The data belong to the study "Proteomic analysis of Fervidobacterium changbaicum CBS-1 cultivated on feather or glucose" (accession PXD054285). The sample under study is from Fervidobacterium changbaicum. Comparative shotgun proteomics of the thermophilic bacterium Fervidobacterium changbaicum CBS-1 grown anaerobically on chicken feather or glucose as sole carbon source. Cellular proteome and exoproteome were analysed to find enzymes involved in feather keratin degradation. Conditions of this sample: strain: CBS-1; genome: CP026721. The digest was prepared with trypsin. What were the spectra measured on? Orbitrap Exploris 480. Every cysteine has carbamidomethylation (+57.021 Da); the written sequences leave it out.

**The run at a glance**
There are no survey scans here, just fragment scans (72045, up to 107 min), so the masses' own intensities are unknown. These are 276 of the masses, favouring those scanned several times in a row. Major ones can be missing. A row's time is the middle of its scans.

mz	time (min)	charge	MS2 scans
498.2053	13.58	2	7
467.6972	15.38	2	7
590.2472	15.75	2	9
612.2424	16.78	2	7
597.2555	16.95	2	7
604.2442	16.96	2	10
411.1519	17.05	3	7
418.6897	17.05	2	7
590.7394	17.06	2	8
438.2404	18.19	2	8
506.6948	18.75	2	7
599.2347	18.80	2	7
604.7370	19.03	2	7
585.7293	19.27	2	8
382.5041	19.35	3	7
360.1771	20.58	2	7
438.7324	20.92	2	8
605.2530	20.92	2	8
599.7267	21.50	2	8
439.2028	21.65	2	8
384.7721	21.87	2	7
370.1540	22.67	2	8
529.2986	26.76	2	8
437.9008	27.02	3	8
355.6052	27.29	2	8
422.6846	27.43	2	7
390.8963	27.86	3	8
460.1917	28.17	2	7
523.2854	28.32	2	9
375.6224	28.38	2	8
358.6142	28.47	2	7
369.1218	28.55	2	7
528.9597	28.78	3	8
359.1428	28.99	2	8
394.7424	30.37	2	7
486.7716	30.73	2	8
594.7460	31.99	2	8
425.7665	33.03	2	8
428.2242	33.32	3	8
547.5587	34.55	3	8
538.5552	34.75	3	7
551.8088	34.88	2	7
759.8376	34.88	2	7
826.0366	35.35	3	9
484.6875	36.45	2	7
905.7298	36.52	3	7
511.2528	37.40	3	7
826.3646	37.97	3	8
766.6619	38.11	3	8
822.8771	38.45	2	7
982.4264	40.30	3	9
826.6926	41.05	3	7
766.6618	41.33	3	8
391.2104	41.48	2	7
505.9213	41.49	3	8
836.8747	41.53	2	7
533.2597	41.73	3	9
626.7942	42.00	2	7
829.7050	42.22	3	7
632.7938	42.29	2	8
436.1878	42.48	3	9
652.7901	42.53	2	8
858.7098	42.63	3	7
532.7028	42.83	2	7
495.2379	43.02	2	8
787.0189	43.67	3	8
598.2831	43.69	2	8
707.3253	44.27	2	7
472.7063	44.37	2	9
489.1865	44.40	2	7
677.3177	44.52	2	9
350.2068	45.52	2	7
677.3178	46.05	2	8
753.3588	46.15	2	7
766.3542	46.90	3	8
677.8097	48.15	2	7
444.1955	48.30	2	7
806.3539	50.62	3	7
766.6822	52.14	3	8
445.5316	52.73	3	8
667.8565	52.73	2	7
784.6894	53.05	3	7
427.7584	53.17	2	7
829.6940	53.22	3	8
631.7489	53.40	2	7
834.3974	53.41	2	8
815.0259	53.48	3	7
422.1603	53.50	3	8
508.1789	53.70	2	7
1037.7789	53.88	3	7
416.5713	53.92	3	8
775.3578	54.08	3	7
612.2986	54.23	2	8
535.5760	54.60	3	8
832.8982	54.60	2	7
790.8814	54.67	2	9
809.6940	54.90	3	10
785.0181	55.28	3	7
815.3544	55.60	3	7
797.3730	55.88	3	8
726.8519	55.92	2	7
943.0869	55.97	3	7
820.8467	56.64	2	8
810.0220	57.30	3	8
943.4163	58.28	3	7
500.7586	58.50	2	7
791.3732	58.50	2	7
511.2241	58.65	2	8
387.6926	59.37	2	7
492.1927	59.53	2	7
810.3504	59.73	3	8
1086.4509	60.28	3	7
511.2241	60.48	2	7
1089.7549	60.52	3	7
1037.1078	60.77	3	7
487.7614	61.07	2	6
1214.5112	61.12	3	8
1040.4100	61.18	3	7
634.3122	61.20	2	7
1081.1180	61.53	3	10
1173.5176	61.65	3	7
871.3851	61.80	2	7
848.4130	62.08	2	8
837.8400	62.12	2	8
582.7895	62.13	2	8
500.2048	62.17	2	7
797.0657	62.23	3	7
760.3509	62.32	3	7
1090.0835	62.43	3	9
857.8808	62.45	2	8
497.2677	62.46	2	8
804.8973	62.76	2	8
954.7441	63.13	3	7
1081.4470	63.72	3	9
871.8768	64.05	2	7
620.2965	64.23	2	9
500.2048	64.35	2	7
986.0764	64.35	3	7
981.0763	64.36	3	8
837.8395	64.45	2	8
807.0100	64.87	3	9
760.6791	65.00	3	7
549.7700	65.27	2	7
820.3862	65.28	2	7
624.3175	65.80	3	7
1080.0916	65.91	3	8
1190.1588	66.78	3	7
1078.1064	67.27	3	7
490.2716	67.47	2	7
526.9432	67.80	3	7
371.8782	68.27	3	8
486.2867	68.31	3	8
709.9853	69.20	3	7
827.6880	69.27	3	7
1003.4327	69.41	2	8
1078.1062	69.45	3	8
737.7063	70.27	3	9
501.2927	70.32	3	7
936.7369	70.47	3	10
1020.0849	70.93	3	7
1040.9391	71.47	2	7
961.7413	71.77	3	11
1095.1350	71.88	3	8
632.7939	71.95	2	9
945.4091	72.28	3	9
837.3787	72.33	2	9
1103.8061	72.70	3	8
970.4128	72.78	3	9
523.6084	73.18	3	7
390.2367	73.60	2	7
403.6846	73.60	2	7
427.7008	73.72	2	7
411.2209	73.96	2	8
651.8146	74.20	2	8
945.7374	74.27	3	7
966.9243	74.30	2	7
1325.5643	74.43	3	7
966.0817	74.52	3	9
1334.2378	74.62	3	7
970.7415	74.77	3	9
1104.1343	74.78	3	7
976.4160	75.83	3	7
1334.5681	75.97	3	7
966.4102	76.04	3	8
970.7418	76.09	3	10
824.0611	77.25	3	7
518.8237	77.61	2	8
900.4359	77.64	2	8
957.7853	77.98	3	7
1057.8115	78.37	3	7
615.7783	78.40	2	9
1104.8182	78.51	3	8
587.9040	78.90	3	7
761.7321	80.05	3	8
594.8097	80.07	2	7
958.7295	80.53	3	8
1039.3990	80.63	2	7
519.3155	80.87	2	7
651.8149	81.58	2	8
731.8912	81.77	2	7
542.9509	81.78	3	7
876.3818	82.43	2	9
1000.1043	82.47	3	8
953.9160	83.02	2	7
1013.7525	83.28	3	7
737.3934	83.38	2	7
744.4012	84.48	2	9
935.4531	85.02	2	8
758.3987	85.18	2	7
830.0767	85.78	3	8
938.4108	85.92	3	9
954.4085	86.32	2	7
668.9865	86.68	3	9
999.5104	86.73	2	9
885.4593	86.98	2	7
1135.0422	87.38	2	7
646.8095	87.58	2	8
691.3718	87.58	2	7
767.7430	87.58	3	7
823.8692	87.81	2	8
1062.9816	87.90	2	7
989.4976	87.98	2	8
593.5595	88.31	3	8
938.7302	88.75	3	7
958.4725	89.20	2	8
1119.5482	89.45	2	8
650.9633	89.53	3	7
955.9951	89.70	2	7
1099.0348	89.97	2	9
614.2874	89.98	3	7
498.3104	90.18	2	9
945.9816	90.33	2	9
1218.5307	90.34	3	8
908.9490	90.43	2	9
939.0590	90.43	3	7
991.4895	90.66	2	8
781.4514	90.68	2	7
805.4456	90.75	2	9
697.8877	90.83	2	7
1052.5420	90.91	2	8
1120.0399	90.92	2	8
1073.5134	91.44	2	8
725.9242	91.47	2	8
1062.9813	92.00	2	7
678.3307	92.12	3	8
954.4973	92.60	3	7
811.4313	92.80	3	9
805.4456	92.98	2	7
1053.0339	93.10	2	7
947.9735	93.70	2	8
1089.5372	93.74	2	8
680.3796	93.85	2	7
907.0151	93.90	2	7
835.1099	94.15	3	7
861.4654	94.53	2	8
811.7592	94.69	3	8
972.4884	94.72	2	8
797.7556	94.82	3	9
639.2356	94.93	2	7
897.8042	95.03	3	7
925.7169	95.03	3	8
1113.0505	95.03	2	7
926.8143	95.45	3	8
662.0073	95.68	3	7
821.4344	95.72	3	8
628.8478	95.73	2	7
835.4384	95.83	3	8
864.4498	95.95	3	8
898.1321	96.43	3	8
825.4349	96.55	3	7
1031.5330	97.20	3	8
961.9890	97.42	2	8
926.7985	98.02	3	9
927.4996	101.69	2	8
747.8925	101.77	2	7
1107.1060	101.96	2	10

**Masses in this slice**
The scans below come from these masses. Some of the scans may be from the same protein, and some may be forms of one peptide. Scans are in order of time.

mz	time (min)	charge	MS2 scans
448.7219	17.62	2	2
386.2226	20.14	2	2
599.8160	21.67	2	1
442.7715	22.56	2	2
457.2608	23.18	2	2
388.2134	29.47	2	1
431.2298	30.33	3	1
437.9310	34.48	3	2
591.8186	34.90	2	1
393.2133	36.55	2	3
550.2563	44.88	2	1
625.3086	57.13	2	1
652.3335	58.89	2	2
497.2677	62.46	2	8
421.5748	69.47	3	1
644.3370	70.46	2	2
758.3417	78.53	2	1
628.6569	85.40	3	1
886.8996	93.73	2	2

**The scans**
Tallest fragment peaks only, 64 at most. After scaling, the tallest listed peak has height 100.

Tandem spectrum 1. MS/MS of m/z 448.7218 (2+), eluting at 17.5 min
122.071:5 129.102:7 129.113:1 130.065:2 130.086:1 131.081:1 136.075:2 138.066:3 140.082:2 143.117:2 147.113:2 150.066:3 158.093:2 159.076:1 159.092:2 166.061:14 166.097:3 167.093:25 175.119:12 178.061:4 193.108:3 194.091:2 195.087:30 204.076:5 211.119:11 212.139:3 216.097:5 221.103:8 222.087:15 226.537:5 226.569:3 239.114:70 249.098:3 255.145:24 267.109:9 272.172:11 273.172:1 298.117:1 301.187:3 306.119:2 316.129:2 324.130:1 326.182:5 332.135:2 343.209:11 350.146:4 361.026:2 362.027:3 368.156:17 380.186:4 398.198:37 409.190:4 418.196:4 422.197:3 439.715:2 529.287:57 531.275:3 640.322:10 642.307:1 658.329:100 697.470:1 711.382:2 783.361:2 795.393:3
Suggested sequence: THEWAPR
Confidence: 0.99
Source protein: Urocanate hydratase (hutU, A0ABX5QSJ1)
Ions assigned: 175.119 y1, 272.172 y2, 343.209 y3, 529.287 y4, 658.329 y5, 795.393 y6, 398.198 y6^2, 239.114 b2, 368.156 b3, 158.093 y1-NH3, 255.145 y2-NH3, 326.182 y3-NH3, 640.322 y5-H2O, 221.103 b2-H2O, 350.146 b3-H2O, 211.119 a2, 439.715 precursor-H2O^2, 249.098 internal HE-H2O, 267.109 internal HE, 298.117 internal EW-H2O, 316.129 internal EW, 129.113 imm R, 159.092 imm W

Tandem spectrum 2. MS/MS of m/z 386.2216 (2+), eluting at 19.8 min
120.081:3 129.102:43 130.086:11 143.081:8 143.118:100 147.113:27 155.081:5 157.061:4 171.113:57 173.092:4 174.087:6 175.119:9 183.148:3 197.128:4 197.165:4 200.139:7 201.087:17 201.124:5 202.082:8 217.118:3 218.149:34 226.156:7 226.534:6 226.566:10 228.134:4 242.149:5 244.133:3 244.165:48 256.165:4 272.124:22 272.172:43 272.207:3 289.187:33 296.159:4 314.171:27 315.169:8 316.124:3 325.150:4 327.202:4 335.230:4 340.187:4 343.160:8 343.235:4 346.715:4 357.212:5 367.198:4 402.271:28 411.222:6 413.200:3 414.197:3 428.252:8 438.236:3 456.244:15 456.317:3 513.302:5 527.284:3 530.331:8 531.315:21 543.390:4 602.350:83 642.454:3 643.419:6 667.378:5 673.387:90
Suggested sequence: NSNLVPK
Confidence: 0.50
Source protein: Urocanate hydratase (hutU, A0ABX5QSJ1), if the peptide is right
Ions assigned: 147.113 y1, 244.165 y2, 343.235 y3, 456.317 y4, 202.082 b2, 316.124 b3, 129.102 y1-H2O, 130.086 y1-NH3, 226.156 y2-H2O, 174.087 a2

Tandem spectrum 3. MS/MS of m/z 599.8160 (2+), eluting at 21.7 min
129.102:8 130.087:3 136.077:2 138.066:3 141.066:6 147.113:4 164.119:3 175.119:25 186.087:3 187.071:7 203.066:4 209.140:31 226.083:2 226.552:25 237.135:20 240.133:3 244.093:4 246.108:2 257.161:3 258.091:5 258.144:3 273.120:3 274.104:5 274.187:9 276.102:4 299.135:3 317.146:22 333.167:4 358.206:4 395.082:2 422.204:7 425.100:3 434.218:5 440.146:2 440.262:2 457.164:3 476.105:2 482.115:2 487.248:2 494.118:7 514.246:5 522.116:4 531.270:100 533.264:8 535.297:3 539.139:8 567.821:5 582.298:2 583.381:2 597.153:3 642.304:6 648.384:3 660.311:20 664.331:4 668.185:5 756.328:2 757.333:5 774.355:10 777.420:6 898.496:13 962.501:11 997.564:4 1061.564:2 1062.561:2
Suggested sequence: HVNAILEM[Oxidation]QK
Confidence: 0.99
Source protein: Urocanate hydratase (hutU, A0ABX5QSJ1)
Ions assigned: 147.113 y1, 422.204 y3, 664.331 y5, 962.501 y8, 1061.564 y9, 237.135 b2, 535.297 b5, 648.384 b6, 777.420 b7, 129.102 y1-H2O, 130.087 y1-NH3, 257.161 y2-H2O, 258.144 y2-NH3, 358.206 y3-CH4SO, 487.248 y4-CH4SO, 898.496 y8-CH4SO, 997.564 y9-CH4SO, 333.167 b3-H2O, 209.140 a2, 1062.561 y9 M+1

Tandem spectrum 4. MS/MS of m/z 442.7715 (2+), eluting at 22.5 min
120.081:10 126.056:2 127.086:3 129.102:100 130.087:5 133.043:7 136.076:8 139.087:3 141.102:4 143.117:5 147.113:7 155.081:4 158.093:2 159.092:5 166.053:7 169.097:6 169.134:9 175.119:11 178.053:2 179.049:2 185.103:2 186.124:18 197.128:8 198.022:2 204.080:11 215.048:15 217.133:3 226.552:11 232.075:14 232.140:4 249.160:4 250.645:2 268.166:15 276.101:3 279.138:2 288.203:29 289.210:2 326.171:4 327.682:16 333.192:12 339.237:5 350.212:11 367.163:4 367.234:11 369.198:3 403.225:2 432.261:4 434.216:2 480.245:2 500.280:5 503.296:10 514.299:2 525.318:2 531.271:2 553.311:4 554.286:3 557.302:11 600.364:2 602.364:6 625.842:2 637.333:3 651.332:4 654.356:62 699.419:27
Suggested sequence: GKPVAVWK
Confidence: 0.99
Source protein: Urocanate hydratase (hutU, A0ABX5QSJ1)
Ions assigned: 147.113 y1, 333.192 y2, 432.261 y3, 503.296 y4, 602.364 y5, 699.419 y6, 350.212 y6^2, 186.124 b2, 129.102 y1-H2O, 130.087 y1-NH3, 169.097 b2-NH3, 268.166 b6-NH3^2, 367.234 internal PVAV, 553.311 internal PVAVW, 159.092 imm W

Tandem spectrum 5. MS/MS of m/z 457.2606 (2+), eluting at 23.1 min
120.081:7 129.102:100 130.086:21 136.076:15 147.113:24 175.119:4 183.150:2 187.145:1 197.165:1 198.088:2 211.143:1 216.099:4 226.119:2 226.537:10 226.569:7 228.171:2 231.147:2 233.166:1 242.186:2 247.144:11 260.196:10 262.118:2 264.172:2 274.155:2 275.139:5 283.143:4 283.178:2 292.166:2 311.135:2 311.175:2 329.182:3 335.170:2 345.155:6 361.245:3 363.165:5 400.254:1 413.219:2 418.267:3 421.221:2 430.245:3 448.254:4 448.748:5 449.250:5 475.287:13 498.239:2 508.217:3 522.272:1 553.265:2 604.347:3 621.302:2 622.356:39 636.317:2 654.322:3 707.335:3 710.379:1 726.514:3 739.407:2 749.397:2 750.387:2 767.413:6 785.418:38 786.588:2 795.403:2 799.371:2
Suggested sequence: KYFGGTLK
Confidence: 0.99
Source protein: Urocanate hydratase (hutU, A0ABX5QSJ1)
Ions assigned: 147.113 y1, 260.196 y2, 361.245 y3, 418.267 y4, 475.287 y5, 622.356 y6, 785.418 y7, 292.166 b2, 654.322 b6, 767.413 b7, 129.102 y1-H2O, 130.086 y1-NH3, 242.186 y2-H2O, 400.254 y4-H2O, 604.347 y6-H2O, 274.155 b2-H2O, 275.139 b2-NH3, 421.221 b3-H2O, 636.317 b6-H2O, 749.397 b7-H2O, 750.387 b7-NH3, 264.172 a2, 448.254 precursor-H2O^2, 448.748 precursor-NH3^2, 198.088 internal GGT-H2O, 216.099 internal GGT, 262.118 internal FGG, 329.182 internal GGTL, 363.165 internal FGGT, 120.081 imm F, 136.076 imm Y, 449.250 precursor-NH3^2 M+1

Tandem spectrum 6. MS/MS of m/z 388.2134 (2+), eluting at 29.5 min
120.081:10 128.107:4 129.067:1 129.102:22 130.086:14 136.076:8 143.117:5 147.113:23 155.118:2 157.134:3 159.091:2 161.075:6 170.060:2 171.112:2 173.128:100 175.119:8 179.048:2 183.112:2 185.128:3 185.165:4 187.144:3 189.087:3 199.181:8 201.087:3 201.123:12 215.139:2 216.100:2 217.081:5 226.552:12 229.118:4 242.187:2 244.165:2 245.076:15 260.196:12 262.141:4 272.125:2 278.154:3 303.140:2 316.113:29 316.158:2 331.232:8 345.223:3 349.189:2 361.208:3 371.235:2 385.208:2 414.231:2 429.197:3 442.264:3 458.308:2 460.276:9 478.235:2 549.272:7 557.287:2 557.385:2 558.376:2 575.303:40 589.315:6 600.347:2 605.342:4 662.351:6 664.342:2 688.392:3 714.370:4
Suggested sequence: SIDEALK
Confidence: 0.50
Alternatives: SLDEALK (confidence 0.50)
Source protein: Urocanate hydratase (hutU, A0ABX5QSJ1)
Ions assigned, taking the likeliest candidate: 147.113 y1, 260.196 y2, 331.232 y3, 460.276 y4, 575.303 y5, 688.392 y6, 201.123 b2, 129.102 y1-H2O, 130.086 y1-NH3, 242.187 y2-H2O, 442.264 y4-H2O, 557.287 y5-H2O, 183.112 b2-H2O, 173.128 a2, 157.134 internal AL-CO, 185.128 internal AL, 201.087 internal EA, 217.081 internal DE-CO, 229.118 internal ID, 245.076 internal DE, 316.113 internal DEA, 429.197 internal IDEA

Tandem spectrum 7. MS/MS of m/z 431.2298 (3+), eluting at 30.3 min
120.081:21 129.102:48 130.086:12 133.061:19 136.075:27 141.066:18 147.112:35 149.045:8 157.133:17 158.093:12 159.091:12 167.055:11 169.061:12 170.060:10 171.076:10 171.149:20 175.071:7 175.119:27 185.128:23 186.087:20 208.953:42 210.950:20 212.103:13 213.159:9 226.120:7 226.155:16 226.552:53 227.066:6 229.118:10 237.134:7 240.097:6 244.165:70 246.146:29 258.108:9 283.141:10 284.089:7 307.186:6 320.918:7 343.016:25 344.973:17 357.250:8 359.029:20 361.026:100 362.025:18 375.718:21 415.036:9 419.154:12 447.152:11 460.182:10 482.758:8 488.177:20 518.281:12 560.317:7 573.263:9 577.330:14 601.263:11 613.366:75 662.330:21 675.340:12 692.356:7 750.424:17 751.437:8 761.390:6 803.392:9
Suggested sequence: ANAADVHPELVR
Confidence: 0.99
Source protein: Urocanate hydratase (hutU, A0ABX5QSJ1)
Ions assigned: 175.119 y1, 613.366 y5, 307.186 y5^2, 750.424 y6, 375.718 y6^2, 482.758 y8^2, 518.281 y9^2, 186.087 b2, 169.061 b2-NH3, 240.097 b3-NH3, 158.093 a2

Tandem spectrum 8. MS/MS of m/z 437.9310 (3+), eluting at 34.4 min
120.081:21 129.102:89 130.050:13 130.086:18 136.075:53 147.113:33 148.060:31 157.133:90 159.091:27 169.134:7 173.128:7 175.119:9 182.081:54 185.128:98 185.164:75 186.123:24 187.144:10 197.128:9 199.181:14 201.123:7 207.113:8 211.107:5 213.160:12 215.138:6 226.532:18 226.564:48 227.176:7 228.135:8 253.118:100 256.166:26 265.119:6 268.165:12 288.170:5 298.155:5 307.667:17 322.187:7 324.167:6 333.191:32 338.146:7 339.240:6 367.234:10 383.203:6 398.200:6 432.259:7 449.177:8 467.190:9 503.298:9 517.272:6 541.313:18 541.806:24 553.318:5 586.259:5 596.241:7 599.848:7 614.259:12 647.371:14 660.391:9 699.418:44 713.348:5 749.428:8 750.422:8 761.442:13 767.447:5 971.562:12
Relative to scan 4, the neutral mass is about 427.24 Da heavier. Recurring here: that scan's y1, y2, y3, y4 and y6.
Suggested sequence: IVQSGKPVAVWK
Confidence: 0.99
Source protein: Urocanate hydratase (hutU, A0ABX5QSJ1)
Ions assigned: 147.113 y1, 333.191 y2, 432.259 y3, 503.298 y4, 699.418 y6, 971.562 y9, 599.848 y11^2, 213.160 b2, 129.102 y1-H2O, 130.086 y1-NH3, 541.313 y10-H2O^2, 541.806 y10-NH3^2, 185.164 a2, 268.165 internal PVA, 367.234 internal PVAV, 159.091 imm W

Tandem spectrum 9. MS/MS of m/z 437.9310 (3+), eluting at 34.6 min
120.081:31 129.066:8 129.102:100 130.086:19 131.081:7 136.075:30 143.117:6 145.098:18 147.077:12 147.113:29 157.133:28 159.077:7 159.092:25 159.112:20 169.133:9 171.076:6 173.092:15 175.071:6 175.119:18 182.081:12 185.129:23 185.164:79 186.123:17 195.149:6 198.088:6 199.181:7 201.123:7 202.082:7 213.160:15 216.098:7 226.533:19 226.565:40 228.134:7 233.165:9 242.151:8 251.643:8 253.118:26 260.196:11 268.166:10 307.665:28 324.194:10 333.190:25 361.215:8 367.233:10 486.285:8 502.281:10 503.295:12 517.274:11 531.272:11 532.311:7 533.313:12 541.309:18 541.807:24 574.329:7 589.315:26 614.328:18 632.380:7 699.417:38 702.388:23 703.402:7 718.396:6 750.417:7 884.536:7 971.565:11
Same precursor as scan 8 and at about the same time. Recurring here: that scan's b2, y1, y2, y4, y6 and y9.
Suggested sequence: IVQSGKPVAVWK
Confidence: 0.99
Source protein: Urocanate hydratase (hutU, A0ABX5QSJ1)
Ions assigned: 147.113 y1, 333.190 y2, 503.295 y4, 699.417 y6, 884.536 y8, 971.565 y9, 486.285 y9^2, 213.160 b2, 129.102 y1-H2O, 130.086 y1-NH3, 541.309 y10-H2O^2, 541.807 y10-NH3^2, 195.149 b2-H2O, 324.194 b3-NH3, 574.329 b11-H2O^2, 185.164 a2, 268.166 internal PVA, 367.233 internal PVAV, 159.092 imm W

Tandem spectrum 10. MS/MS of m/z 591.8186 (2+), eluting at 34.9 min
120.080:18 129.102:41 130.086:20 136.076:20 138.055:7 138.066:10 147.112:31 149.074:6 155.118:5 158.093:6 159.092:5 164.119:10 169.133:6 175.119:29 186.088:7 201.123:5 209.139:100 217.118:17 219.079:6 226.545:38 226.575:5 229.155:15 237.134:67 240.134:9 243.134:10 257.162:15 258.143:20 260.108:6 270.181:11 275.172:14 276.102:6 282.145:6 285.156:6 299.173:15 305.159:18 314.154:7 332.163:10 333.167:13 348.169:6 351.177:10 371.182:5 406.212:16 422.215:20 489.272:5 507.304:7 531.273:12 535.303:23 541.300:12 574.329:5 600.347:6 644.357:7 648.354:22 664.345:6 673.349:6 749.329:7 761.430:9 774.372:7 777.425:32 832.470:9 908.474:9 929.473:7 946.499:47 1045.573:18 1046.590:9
Compared with scan 3, the neutral mass is about 15.99 Da lighter. Recurring here: scan 3's b2, b5, b7 and y1. Moved by the same mass: scan 3's y3 to 406.212, y8 to 946.499, y9 to 1045.573.
Suggested sequence: HVNAILEMQK
Confidence: 0.99
Source protein: Urocanate hydratase (hutU, A0ABX5QSJ1)
Ions assigned: 147.112 y1, 275.172 y2, 406.212 y3, 761.430 y6, 832.470 y7, 946.499 y8, 1045.573 y9, 237.134 b2, 351.177 b3, 422.215 b4, 535.303 b5, 777.425 b7, 908.474 b8, 129.102 y1-H2O, 130.086 y1-NH3, 257.162 y2-H2O, 258.143 y2-NH3, 929.473 y8-NH3, 333.167 b3-H2O, 209.139 a2, 507.304 a5, 158.093 internal NA-CO, 186.088 internal NA, 243.134 internal LE, 260.108 internal MQ, 285.156 internal VNA, 299.173 internal NAI

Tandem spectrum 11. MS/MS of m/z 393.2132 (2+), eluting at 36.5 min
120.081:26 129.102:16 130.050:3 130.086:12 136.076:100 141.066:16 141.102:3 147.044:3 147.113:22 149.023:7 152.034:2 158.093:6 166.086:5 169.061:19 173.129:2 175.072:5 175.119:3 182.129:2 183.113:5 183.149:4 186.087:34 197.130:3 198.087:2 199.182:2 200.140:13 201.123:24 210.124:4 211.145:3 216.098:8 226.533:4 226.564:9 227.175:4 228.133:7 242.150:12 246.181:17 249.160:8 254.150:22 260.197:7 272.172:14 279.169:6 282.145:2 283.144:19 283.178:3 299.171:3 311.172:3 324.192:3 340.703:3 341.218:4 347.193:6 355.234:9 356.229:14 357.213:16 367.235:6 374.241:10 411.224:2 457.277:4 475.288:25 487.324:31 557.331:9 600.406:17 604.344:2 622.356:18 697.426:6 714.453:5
Relative to scan 5, the neutral mass is about 128.09 Da lighter. Shared peaks include scan 5's y1, y2, y5 and y6.
Suggested sequence: YFGGTLK
Confidence: 0.95
Source protein: Urocanate hydratase (hutU, A0ABX5QSJ1)
Ions assigned: 147.113 y1, 260.197 y2, 475.288 y5, 622.356 y6, 129.102 y1-H2O, 130.086 y1-NH3, 201.123 y4-NH3^2, 457.277 y5-H2O, 604.344 y6-H2O, 283.144 a2, 198.087 internal GGT-H2O, 216.098 internal GGT, 120.081 imm F, 136.076 imm Y
Another precursor seems to contribute: ANILQVK (2+, m/z 393.25): 186.087 b2, 246.181 y2, 299.171 b3, 374.241 y3, 487.324 y4, 600.406 y5, 714.453 y6

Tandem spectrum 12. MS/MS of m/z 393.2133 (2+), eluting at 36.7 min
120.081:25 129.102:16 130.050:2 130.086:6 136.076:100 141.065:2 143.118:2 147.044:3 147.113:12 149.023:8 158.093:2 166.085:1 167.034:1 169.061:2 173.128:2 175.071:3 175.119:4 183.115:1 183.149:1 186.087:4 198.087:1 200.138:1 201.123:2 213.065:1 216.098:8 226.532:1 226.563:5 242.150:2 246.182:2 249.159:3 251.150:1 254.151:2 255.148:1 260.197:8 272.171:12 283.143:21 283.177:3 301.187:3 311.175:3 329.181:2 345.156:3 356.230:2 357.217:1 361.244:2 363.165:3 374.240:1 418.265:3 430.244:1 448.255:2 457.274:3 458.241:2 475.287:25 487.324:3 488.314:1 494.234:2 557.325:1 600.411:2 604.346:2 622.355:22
The same precursor as scan 11 and at about the same time. The peaks in common include scan 11's y1, y2, y5 and y6.
Suggested sequence: YFGGTLK
Confidence: 0.99
Source protein: Urocanate hydratase (hutU, A0ABX5QSJ1)
Ions assigned: 147.113 y1, 260.197 y2, 361.244 y3, 418.265 y4, 475.287 y5, 622.355 y6, 129.102 y1-H2O, 130.086 y1-NH3, 201.123 y4-NH3^2, 457.274 y5-H2O, 604.346 y6-H2O, 283.143 a2, 198.087 internal GGT-H2O, 216.098 internal GGT, 329.181 internal GGTL, 363.165 internal FGGT, 120.081 imm F, 136.076 imm Y

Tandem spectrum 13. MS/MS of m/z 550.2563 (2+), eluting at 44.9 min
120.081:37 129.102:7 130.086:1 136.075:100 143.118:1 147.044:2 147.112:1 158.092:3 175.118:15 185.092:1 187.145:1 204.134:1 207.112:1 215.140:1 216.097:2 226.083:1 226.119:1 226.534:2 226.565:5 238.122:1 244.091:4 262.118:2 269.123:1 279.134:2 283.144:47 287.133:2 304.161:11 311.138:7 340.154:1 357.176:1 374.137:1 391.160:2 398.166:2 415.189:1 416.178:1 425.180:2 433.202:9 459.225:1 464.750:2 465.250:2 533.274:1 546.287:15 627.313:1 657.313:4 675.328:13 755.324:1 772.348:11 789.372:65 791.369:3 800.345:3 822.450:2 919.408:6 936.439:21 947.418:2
Suggested sequence: YFNELEER
Confidence: 0.99
Source protein: Urocanate hydratase (hutU, A0ABX5QSJ1)
Ions assigned: 175.118 y1, 304.161 y2, 433.202 y3, 546.287 y4, 675.328 y5, 789.372 y6, 936.439 y7, 311.138 b2, 425.180 b3, 158.092 y1-NH3, 287.133 y2-NH3, 415.189 y3-H2O, 416.178 y3-NH3, 657.313 y5-H2O, 772.348 y6-NH3, 919.408 y7-NH3, 283.144 a2, 216.097 internal NE-CO, 226.083 internal NE-H2O, 244.091 internal NE, 262.118 internal FN, 357.176 internal NEL, 391.160 internal FNE, 120.081 imm F, 136.075 imm Y

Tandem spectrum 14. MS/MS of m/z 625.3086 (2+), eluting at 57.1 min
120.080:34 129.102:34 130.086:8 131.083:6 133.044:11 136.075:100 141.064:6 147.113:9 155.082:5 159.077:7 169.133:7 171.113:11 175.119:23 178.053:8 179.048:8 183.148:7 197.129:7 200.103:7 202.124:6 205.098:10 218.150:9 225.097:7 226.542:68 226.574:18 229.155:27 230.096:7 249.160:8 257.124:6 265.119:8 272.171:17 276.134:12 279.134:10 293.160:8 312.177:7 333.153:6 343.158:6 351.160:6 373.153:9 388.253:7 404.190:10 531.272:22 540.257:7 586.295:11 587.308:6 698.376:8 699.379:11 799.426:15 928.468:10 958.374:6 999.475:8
Suggested sequence: GTYETFYAVAK
Confidence: 0.95
Source protein: Urocanate hydratase (hutU, A0ABX5QSJ1)
Ions assigned: 147.113 y1, 218.150 y2, 388.253 y4, 698.376 y6, 799.426 y7, 928.468 y8, 159.077 b2, 129.102 y1-H2O, 130.086 y1-NH3, 141.064 b2-H2O, 131.083 a2, 120.080 imm F, 136.075 imm Y

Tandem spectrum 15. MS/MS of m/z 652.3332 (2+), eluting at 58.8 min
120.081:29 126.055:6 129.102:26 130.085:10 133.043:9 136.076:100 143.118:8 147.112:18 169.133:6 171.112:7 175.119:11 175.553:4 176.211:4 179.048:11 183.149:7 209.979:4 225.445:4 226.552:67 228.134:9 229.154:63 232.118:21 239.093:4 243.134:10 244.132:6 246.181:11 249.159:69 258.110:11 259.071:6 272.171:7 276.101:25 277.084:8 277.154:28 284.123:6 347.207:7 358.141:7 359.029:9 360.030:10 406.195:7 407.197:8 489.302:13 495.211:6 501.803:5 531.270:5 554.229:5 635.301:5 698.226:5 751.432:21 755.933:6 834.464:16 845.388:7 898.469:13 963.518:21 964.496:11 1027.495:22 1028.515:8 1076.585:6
Suggested sequence: YLEM[Oxidation]VYGSVVK
Confidence: 0.99
Source protein: Urocanate hydratase (hutU, A0ABX5QSJ1)
Ions assigned: 147.112 y1, 246.181 y2, 489.302 y5, 751.432 y7, 898.469 y8, 277.154 b2, 406.195 b3, 129.102 y1-H2O, 130.085 y1-NH3, 229.154 y2-NH3, 963.518 y9-CH4SO, 249.159 a2, 243.134 internal LE, 277.084 internal EM[Oxidation], 136.076 imm Y

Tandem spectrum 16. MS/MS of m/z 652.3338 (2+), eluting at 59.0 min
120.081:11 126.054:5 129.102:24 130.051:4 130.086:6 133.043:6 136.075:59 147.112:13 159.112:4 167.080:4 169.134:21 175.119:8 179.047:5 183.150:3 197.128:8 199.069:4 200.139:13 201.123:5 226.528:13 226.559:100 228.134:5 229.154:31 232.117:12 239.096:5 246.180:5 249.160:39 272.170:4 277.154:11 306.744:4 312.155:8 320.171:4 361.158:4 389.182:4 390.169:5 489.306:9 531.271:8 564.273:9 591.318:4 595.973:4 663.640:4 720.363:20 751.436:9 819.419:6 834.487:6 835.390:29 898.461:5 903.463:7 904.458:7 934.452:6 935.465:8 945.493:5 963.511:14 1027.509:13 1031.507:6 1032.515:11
The same precursor as scan 15 and at about the same time. The peaks in common include scan 15's b2, y1, y2, y5, y7 and y8.
Suggested sequence: YLEM[Oxidation]VYGSVVK
Confidence: 0.99
Source protein: Urocanate hydratase (hutU, A0ABX5QSJ1)
Ions assigned: 147.112 y1, 246.180 y2, 489.306 y5, 751.436 y7, 898.461 y8, 1027.509 y9, 277.154 b2, 129.102 y1-H2O, 130.086 y1-NH3, 229.154 y2-NH3, 963.511 y9-CH4SO, 249.160 a2, 390.169 internal LEM[Oxidation], 136.075 imm Y

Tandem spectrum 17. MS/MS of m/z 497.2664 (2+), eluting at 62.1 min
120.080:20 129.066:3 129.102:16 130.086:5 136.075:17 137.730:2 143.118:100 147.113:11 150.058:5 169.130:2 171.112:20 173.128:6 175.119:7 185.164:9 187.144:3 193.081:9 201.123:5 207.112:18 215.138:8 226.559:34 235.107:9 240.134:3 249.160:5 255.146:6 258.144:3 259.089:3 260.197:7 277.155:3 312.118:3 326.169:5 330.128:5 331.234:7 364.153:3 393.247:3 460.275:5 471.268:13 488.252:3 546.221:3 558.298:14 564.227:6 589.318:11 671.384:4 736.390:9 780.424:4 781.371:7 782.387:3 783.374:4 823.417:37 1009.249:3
Suggested sequence: GISFEEALK
Confidence: 0.99
Source protein: Urocanate hydratase (hutU, A0ABX5QSJ1)
Ions assigned: 147.113 y1, 260.197 y2, 331.234 y3, 460.275 y4, 589.318 y5, 736.390 y6, 823.417 y7, 171.112 b2, 258.144 b3, 129.102 y1-H2O, 130.086 y1-NH3, 240.134 b3-H2O, 143.118 a2, 173.128 internal IS-CO, 201.123 internal IS, 207.112 internal SF-CO, 235.107 internal SF, 312.118 internal EEA-H2O, 330.128 internal EEA, 120.080 imm F

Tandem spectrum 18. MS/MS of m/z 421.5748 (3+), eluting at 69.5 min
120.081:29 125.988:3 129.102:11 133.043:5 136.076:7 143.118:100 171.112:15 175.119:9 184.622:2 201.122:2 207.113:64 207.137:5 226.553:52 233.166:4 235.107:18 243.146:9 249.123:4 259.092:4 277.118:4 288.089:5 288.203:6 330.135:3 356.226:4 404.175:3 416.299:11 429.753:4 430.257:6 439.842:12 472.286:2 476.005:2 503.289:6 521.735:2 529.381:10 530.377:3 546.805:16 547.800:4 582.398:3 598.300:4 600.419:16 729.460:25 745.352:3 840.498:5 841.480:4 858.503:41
Against scan 17, the neutral mass is about 269.18 Da heavier. Recurring here: that scan's b2. Moved by the same mass: scan 17's y1 to 416.299 (y3 here), y2 to 529.381 (y4 here), y3 to 600.419 (y5 here), y4 to 729.460 (y6 here), y5 to 858.503 (y7 here).
Suggested sequence: GISFEEALKLR
Confidence: 0.99
Source protein: Urocanate hydratase (hutU, A0ABX5QSJ1)
Ions assigned: 175.119 y1, 288.203 y2, 416.299 y3, 529.381 y4, 600.419 y5, 729.460 y6, 858.503 y7, 429.753 y7^2, 503.289 y8^2, 546.805 y9^2, 171.112 b2, 356.226 y6-H2O^2, 840.498 y7-H2O, 841.480 y7-NH3, 143.118 a2, 201.122 internal IS, 207.113 internal SF-CO, 235.107 internal SF, 249.123 internal FE-CO, 259.092 internal EE, 277.118 internal FE, 120.081 imm F

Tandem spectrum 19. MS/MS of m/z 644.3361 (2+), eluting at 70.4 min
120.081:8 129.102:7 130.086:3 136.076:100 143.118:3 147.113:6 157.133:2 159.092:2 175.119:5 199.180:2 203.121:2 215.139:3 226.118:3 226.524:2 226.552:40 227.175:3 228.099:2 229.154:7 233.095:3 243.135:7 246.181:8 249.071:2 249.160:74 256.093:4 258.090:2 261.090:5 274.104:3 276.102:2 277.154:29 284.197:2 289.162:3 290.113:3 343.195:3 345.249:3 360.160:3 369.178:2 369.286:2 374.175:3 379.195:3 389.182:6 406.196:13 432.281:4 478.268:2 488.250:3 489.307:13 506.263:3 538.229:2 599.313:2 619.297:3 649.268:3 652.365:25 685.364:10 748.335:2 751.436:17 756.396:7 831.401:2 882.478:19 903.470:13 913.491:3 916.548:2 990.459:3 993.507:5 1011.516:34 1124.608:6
Compared with scan 15, the neutral mass is about 15.99 Da lighter. The peaks in common include that scan's b2, b3, y1, y2, y5 and y7. Shifted by that mass: scan 15's y8 to 882.478.
Suggested sequence: YLEMVYGSVVK
Confidence: 0.99
Source protein: Urocanate hydratase (hutU, A0ABX5QSJ1)
Ions assigned: 147.113 y1, 246.181 y2, 345.249 y3, 432.281 y4, 489.307 y5, 652.365 y6, 751.436 y7, 882.478 y8, 1011.516 y9, 506.263 y9^2, 1124.608 y10, 277.154 b2, 406.196 b3, 129.102 y1-H2O, 130.086 y1-NH3, 229.154 y2-NH3, 993.507 y9-H2O, 249.160 a2, 215.139 internal LE-CO, 233.095 internal EM-CO, 243.135 internal LE, 261.090 internal EM, 343.195 internal GSVV, 360.160 internal EMV, 374.175 internal LEM, 136.076 imm Y

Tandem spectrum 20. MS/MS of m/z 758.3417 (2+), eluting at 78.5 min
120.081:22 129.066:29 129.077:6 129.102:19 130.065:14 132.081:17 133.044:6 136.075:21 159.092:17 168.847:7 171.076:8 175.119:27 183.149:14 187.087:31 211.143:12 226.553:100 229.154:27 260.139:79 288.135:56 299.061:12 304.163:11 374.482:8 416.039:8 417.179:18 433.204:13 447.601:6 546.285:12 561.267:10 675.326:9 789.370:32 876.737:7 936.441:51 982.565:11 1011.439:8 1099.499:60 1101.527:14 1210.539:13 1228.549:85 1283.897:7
Against scan 13, this peptide measures about 416.17 Da heavier. The peaks in common include that scan's y1, y2, y3, y4, y5, y6 and y7.
Suggested sequence: TWEYFNELEER
Confidence: 0.99
Source protein: Urocanate hydratase (hutU, A0ABX5QSJ1)
Ions assigned: 175.119 y1, 304.163 y2, 433.204 y3, 546.285 y4, 675.326 y5, 789.370 y6, 936.441 y7, 1099.499 y8, 1228.549 y9, 288.135 b2, 417.179 b3, 1210.539 y9-H2O, 260.139 a2, 120.081 imm F, 136.075 imm Y, 159.092 imm W

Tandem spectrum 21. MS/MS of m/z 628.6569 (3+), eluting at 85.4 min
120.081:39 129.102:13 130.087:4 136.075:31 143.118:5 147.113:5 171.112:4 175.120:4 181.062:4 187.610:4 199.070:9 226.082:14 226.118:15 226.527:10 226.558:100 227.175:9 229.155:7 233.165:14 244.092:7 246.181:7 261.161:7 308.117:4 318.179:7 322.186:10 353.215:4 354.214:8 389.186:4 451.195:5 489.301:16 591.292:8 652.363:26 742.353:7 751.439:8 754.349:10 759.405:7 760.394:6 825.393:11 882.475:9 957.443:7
Against scan 19, the neutral mass is about 596.29 Da heavier. The peaks in common include scan 19's y1, y2, y5, y6, y7 and y8.
Suggested sequence: ENPQKYLEMVYGSVVK
Confidence: 0.90
Source protein: Urocanate hydratase (hutU, A0ABX5QSJ1)
Ions assigned: 147.113 y1, 246.181 y2, 489.301 y5, 652.363 y6, 751.439 y7, 882.475 y8, 244.092 b2, 129.102 y1-H2O, 130.087 y1-NH3, 229.155 y2-NH3, 226.082 b2-H2O, 451.195 b4-H2O, 742.353 b6-H2O, 354.214 internal PQK, 759.405 internal PQKYLE, 136.075 imm Y

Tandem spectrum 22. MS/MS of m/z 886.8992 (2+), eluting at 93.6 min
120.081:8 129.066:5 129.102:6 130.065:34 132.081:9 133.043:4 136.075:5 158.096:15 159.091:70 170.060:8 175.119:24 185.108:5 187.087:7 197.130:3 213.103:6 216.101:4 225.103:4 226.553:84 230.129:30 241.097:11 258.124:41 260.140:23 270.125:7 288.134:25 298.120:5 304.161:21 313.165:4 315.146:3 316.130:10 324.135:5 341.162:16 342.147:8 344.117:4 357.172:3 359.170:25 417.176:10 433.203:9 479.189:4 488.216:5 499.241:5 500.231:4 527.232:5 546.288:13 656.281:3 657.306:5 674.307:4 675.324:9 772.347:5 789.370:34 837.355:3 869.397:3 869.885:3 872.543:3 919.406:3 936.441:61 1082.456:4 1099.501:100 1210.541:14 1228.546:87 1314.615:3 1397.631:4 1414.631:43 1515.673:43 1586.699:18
Compared with scan 20, the neutral mass is about 257.12 Da heavier. The peaks in common include that scan's y2, y3, y4, y5, y6, y7, y8 and y9.
Suggested sequence: WATWEYFNELEER
Confidence: 0.99
Source protein: Urocanate hydratase (hutU, A0ABX5QSJ1)
Ions assigned: 175.119 y1, 304.161 y2, 433.203 y3, 546.288 y4, 675.324 y5, 789.370 y6, 936.441 y7, 1099.501 y8, 1228.546 y9, 1414.631 y10, 1515.673 y11, 1586.699 y12, 258.124 b2, 359.170 b3, 837.355 b6, 772.347 y6-NH3, 919.406 y7-NH3, 1210.541 y9-H2O, 341.162 b3-H2O, 656.281 b5-H2O, 230.129 a2, 260.140 internal TW-CO, 270.125 internal TW-H2O, 288.134 internal TW, 298.120 internal WE-H2O, 316.130 internal WE, 417.176 internal TWE, 479.189 internal WEY, 488.216 internal ATWE, 120.081 imm F, 136.075 imm Y, 159.091 imm W

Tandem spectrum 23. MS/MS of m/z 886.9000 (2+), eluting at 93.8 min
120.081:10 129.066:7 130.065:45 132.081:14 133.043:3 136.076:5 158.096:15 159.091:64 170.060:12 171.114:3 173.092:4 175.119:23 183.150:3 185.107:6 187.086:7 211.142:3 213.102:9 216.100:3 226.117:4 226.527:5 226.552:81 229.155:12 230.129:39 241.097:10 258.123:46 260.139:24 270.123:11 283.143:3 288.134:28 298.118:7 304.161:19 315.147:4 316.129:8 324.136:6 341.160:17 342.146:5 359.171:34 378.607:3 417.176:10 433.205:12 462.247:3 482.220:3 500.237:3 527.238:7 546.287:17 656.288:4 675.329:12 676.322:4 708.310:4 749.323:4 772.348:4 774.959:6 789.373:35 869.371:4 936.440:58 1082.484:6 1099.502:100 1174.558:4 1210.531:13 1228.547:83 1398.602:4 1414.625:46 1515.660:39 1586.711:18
Same precursor as scan 22 and at about the same time. The peaks in common include scan 22's y5, y6, y7, y8, y9, y10, y11 and y12.
Suggested sequence: WATWEYFNELEER
Confidence: 0.99
Source protein: Urocanate hydratase (hutU, A0ABX5QSJ1)
Ions assigned: 175.119 y1, 304.161 y2, 433.205 y3, 546.287 y4, 675.329 y5, 789.373 y6, 936.440 y7, 1099.502 y8, 1228.547 y9, 1414.625 y10, 1515.660 y11, 1586.711 y12, 258.123 b2, 359.171 b3, 772.348 y6-NH3, 1082.484 y8-NH3, 1210.531 y9-H2O, 341.160 b3-H2O, 527.238 b4-H2O, 656.288 b5-H2O, 230.129 a2, 173.092 internal AT, 260.139 internal TW-CO, 270.123 internal TW-H2O, 288.134 internal TW, 298.118 internal WE-H2O, 316.129 internal WE, 417.176 internal TWE, 120.081 imm F, 136.076 imm Y, 159.091 imm W

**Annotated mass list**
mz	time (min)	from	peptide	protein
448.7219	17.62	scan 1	THEWAPR	hutU
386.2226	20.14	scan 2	NSNLVPK (uncertain)	hutU, if the peptide is right
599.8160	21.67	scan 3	HVNAILEM[Oxidation]QK	hutU
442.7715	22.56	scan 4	GKPVAVWK	hutU
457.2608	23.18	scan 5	KYFGGTLK	hutU
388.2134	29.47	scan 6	SIDEALK (I or L uncertain)	hutU
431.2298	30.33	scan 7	ANAADVHPELVR	hutU
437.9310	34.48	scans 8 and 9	IVQSGKPVAVWK	hutU
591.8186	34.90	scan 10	HVNAILEMQK	hutU
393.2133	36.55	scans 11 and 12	YFGGTLK	hutU
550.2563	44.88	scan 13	YFNELEER	hutU
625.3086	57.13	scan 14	GTYETFYAVAK	hutU
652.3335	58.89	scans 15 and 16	YLEM[Oxidation]VYGSVVK	hutU
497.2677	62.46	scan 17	GISFEEALK	hutU
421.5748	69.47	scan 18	GISFEEALKLR	hutU
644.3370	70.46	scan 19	YLEMVYGSVVK	hutU
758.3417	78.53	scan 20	TWEYFNELEER	hutU
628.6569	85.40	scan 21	ENPQKYLEMVYGSVVK	hutU
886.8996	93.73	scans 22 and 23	WATWEYFNELEER	hutU

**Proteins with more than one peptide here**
- Scans 1, 3, 4, 5, 6, 7, 8, 9, 10, 11, 12, 13, 14, 15, 16, 17, 18, 19, 20, 21, 22 and 23: 16 peptides of Urocanate hydratase (hutU, A0ABX5QSJ1). These scans cover residues 75-93, 105-117, 141-159, 211-217, 235-246, 271-281 and 283-308 of its 554 residues. Scan 2 may belong here too.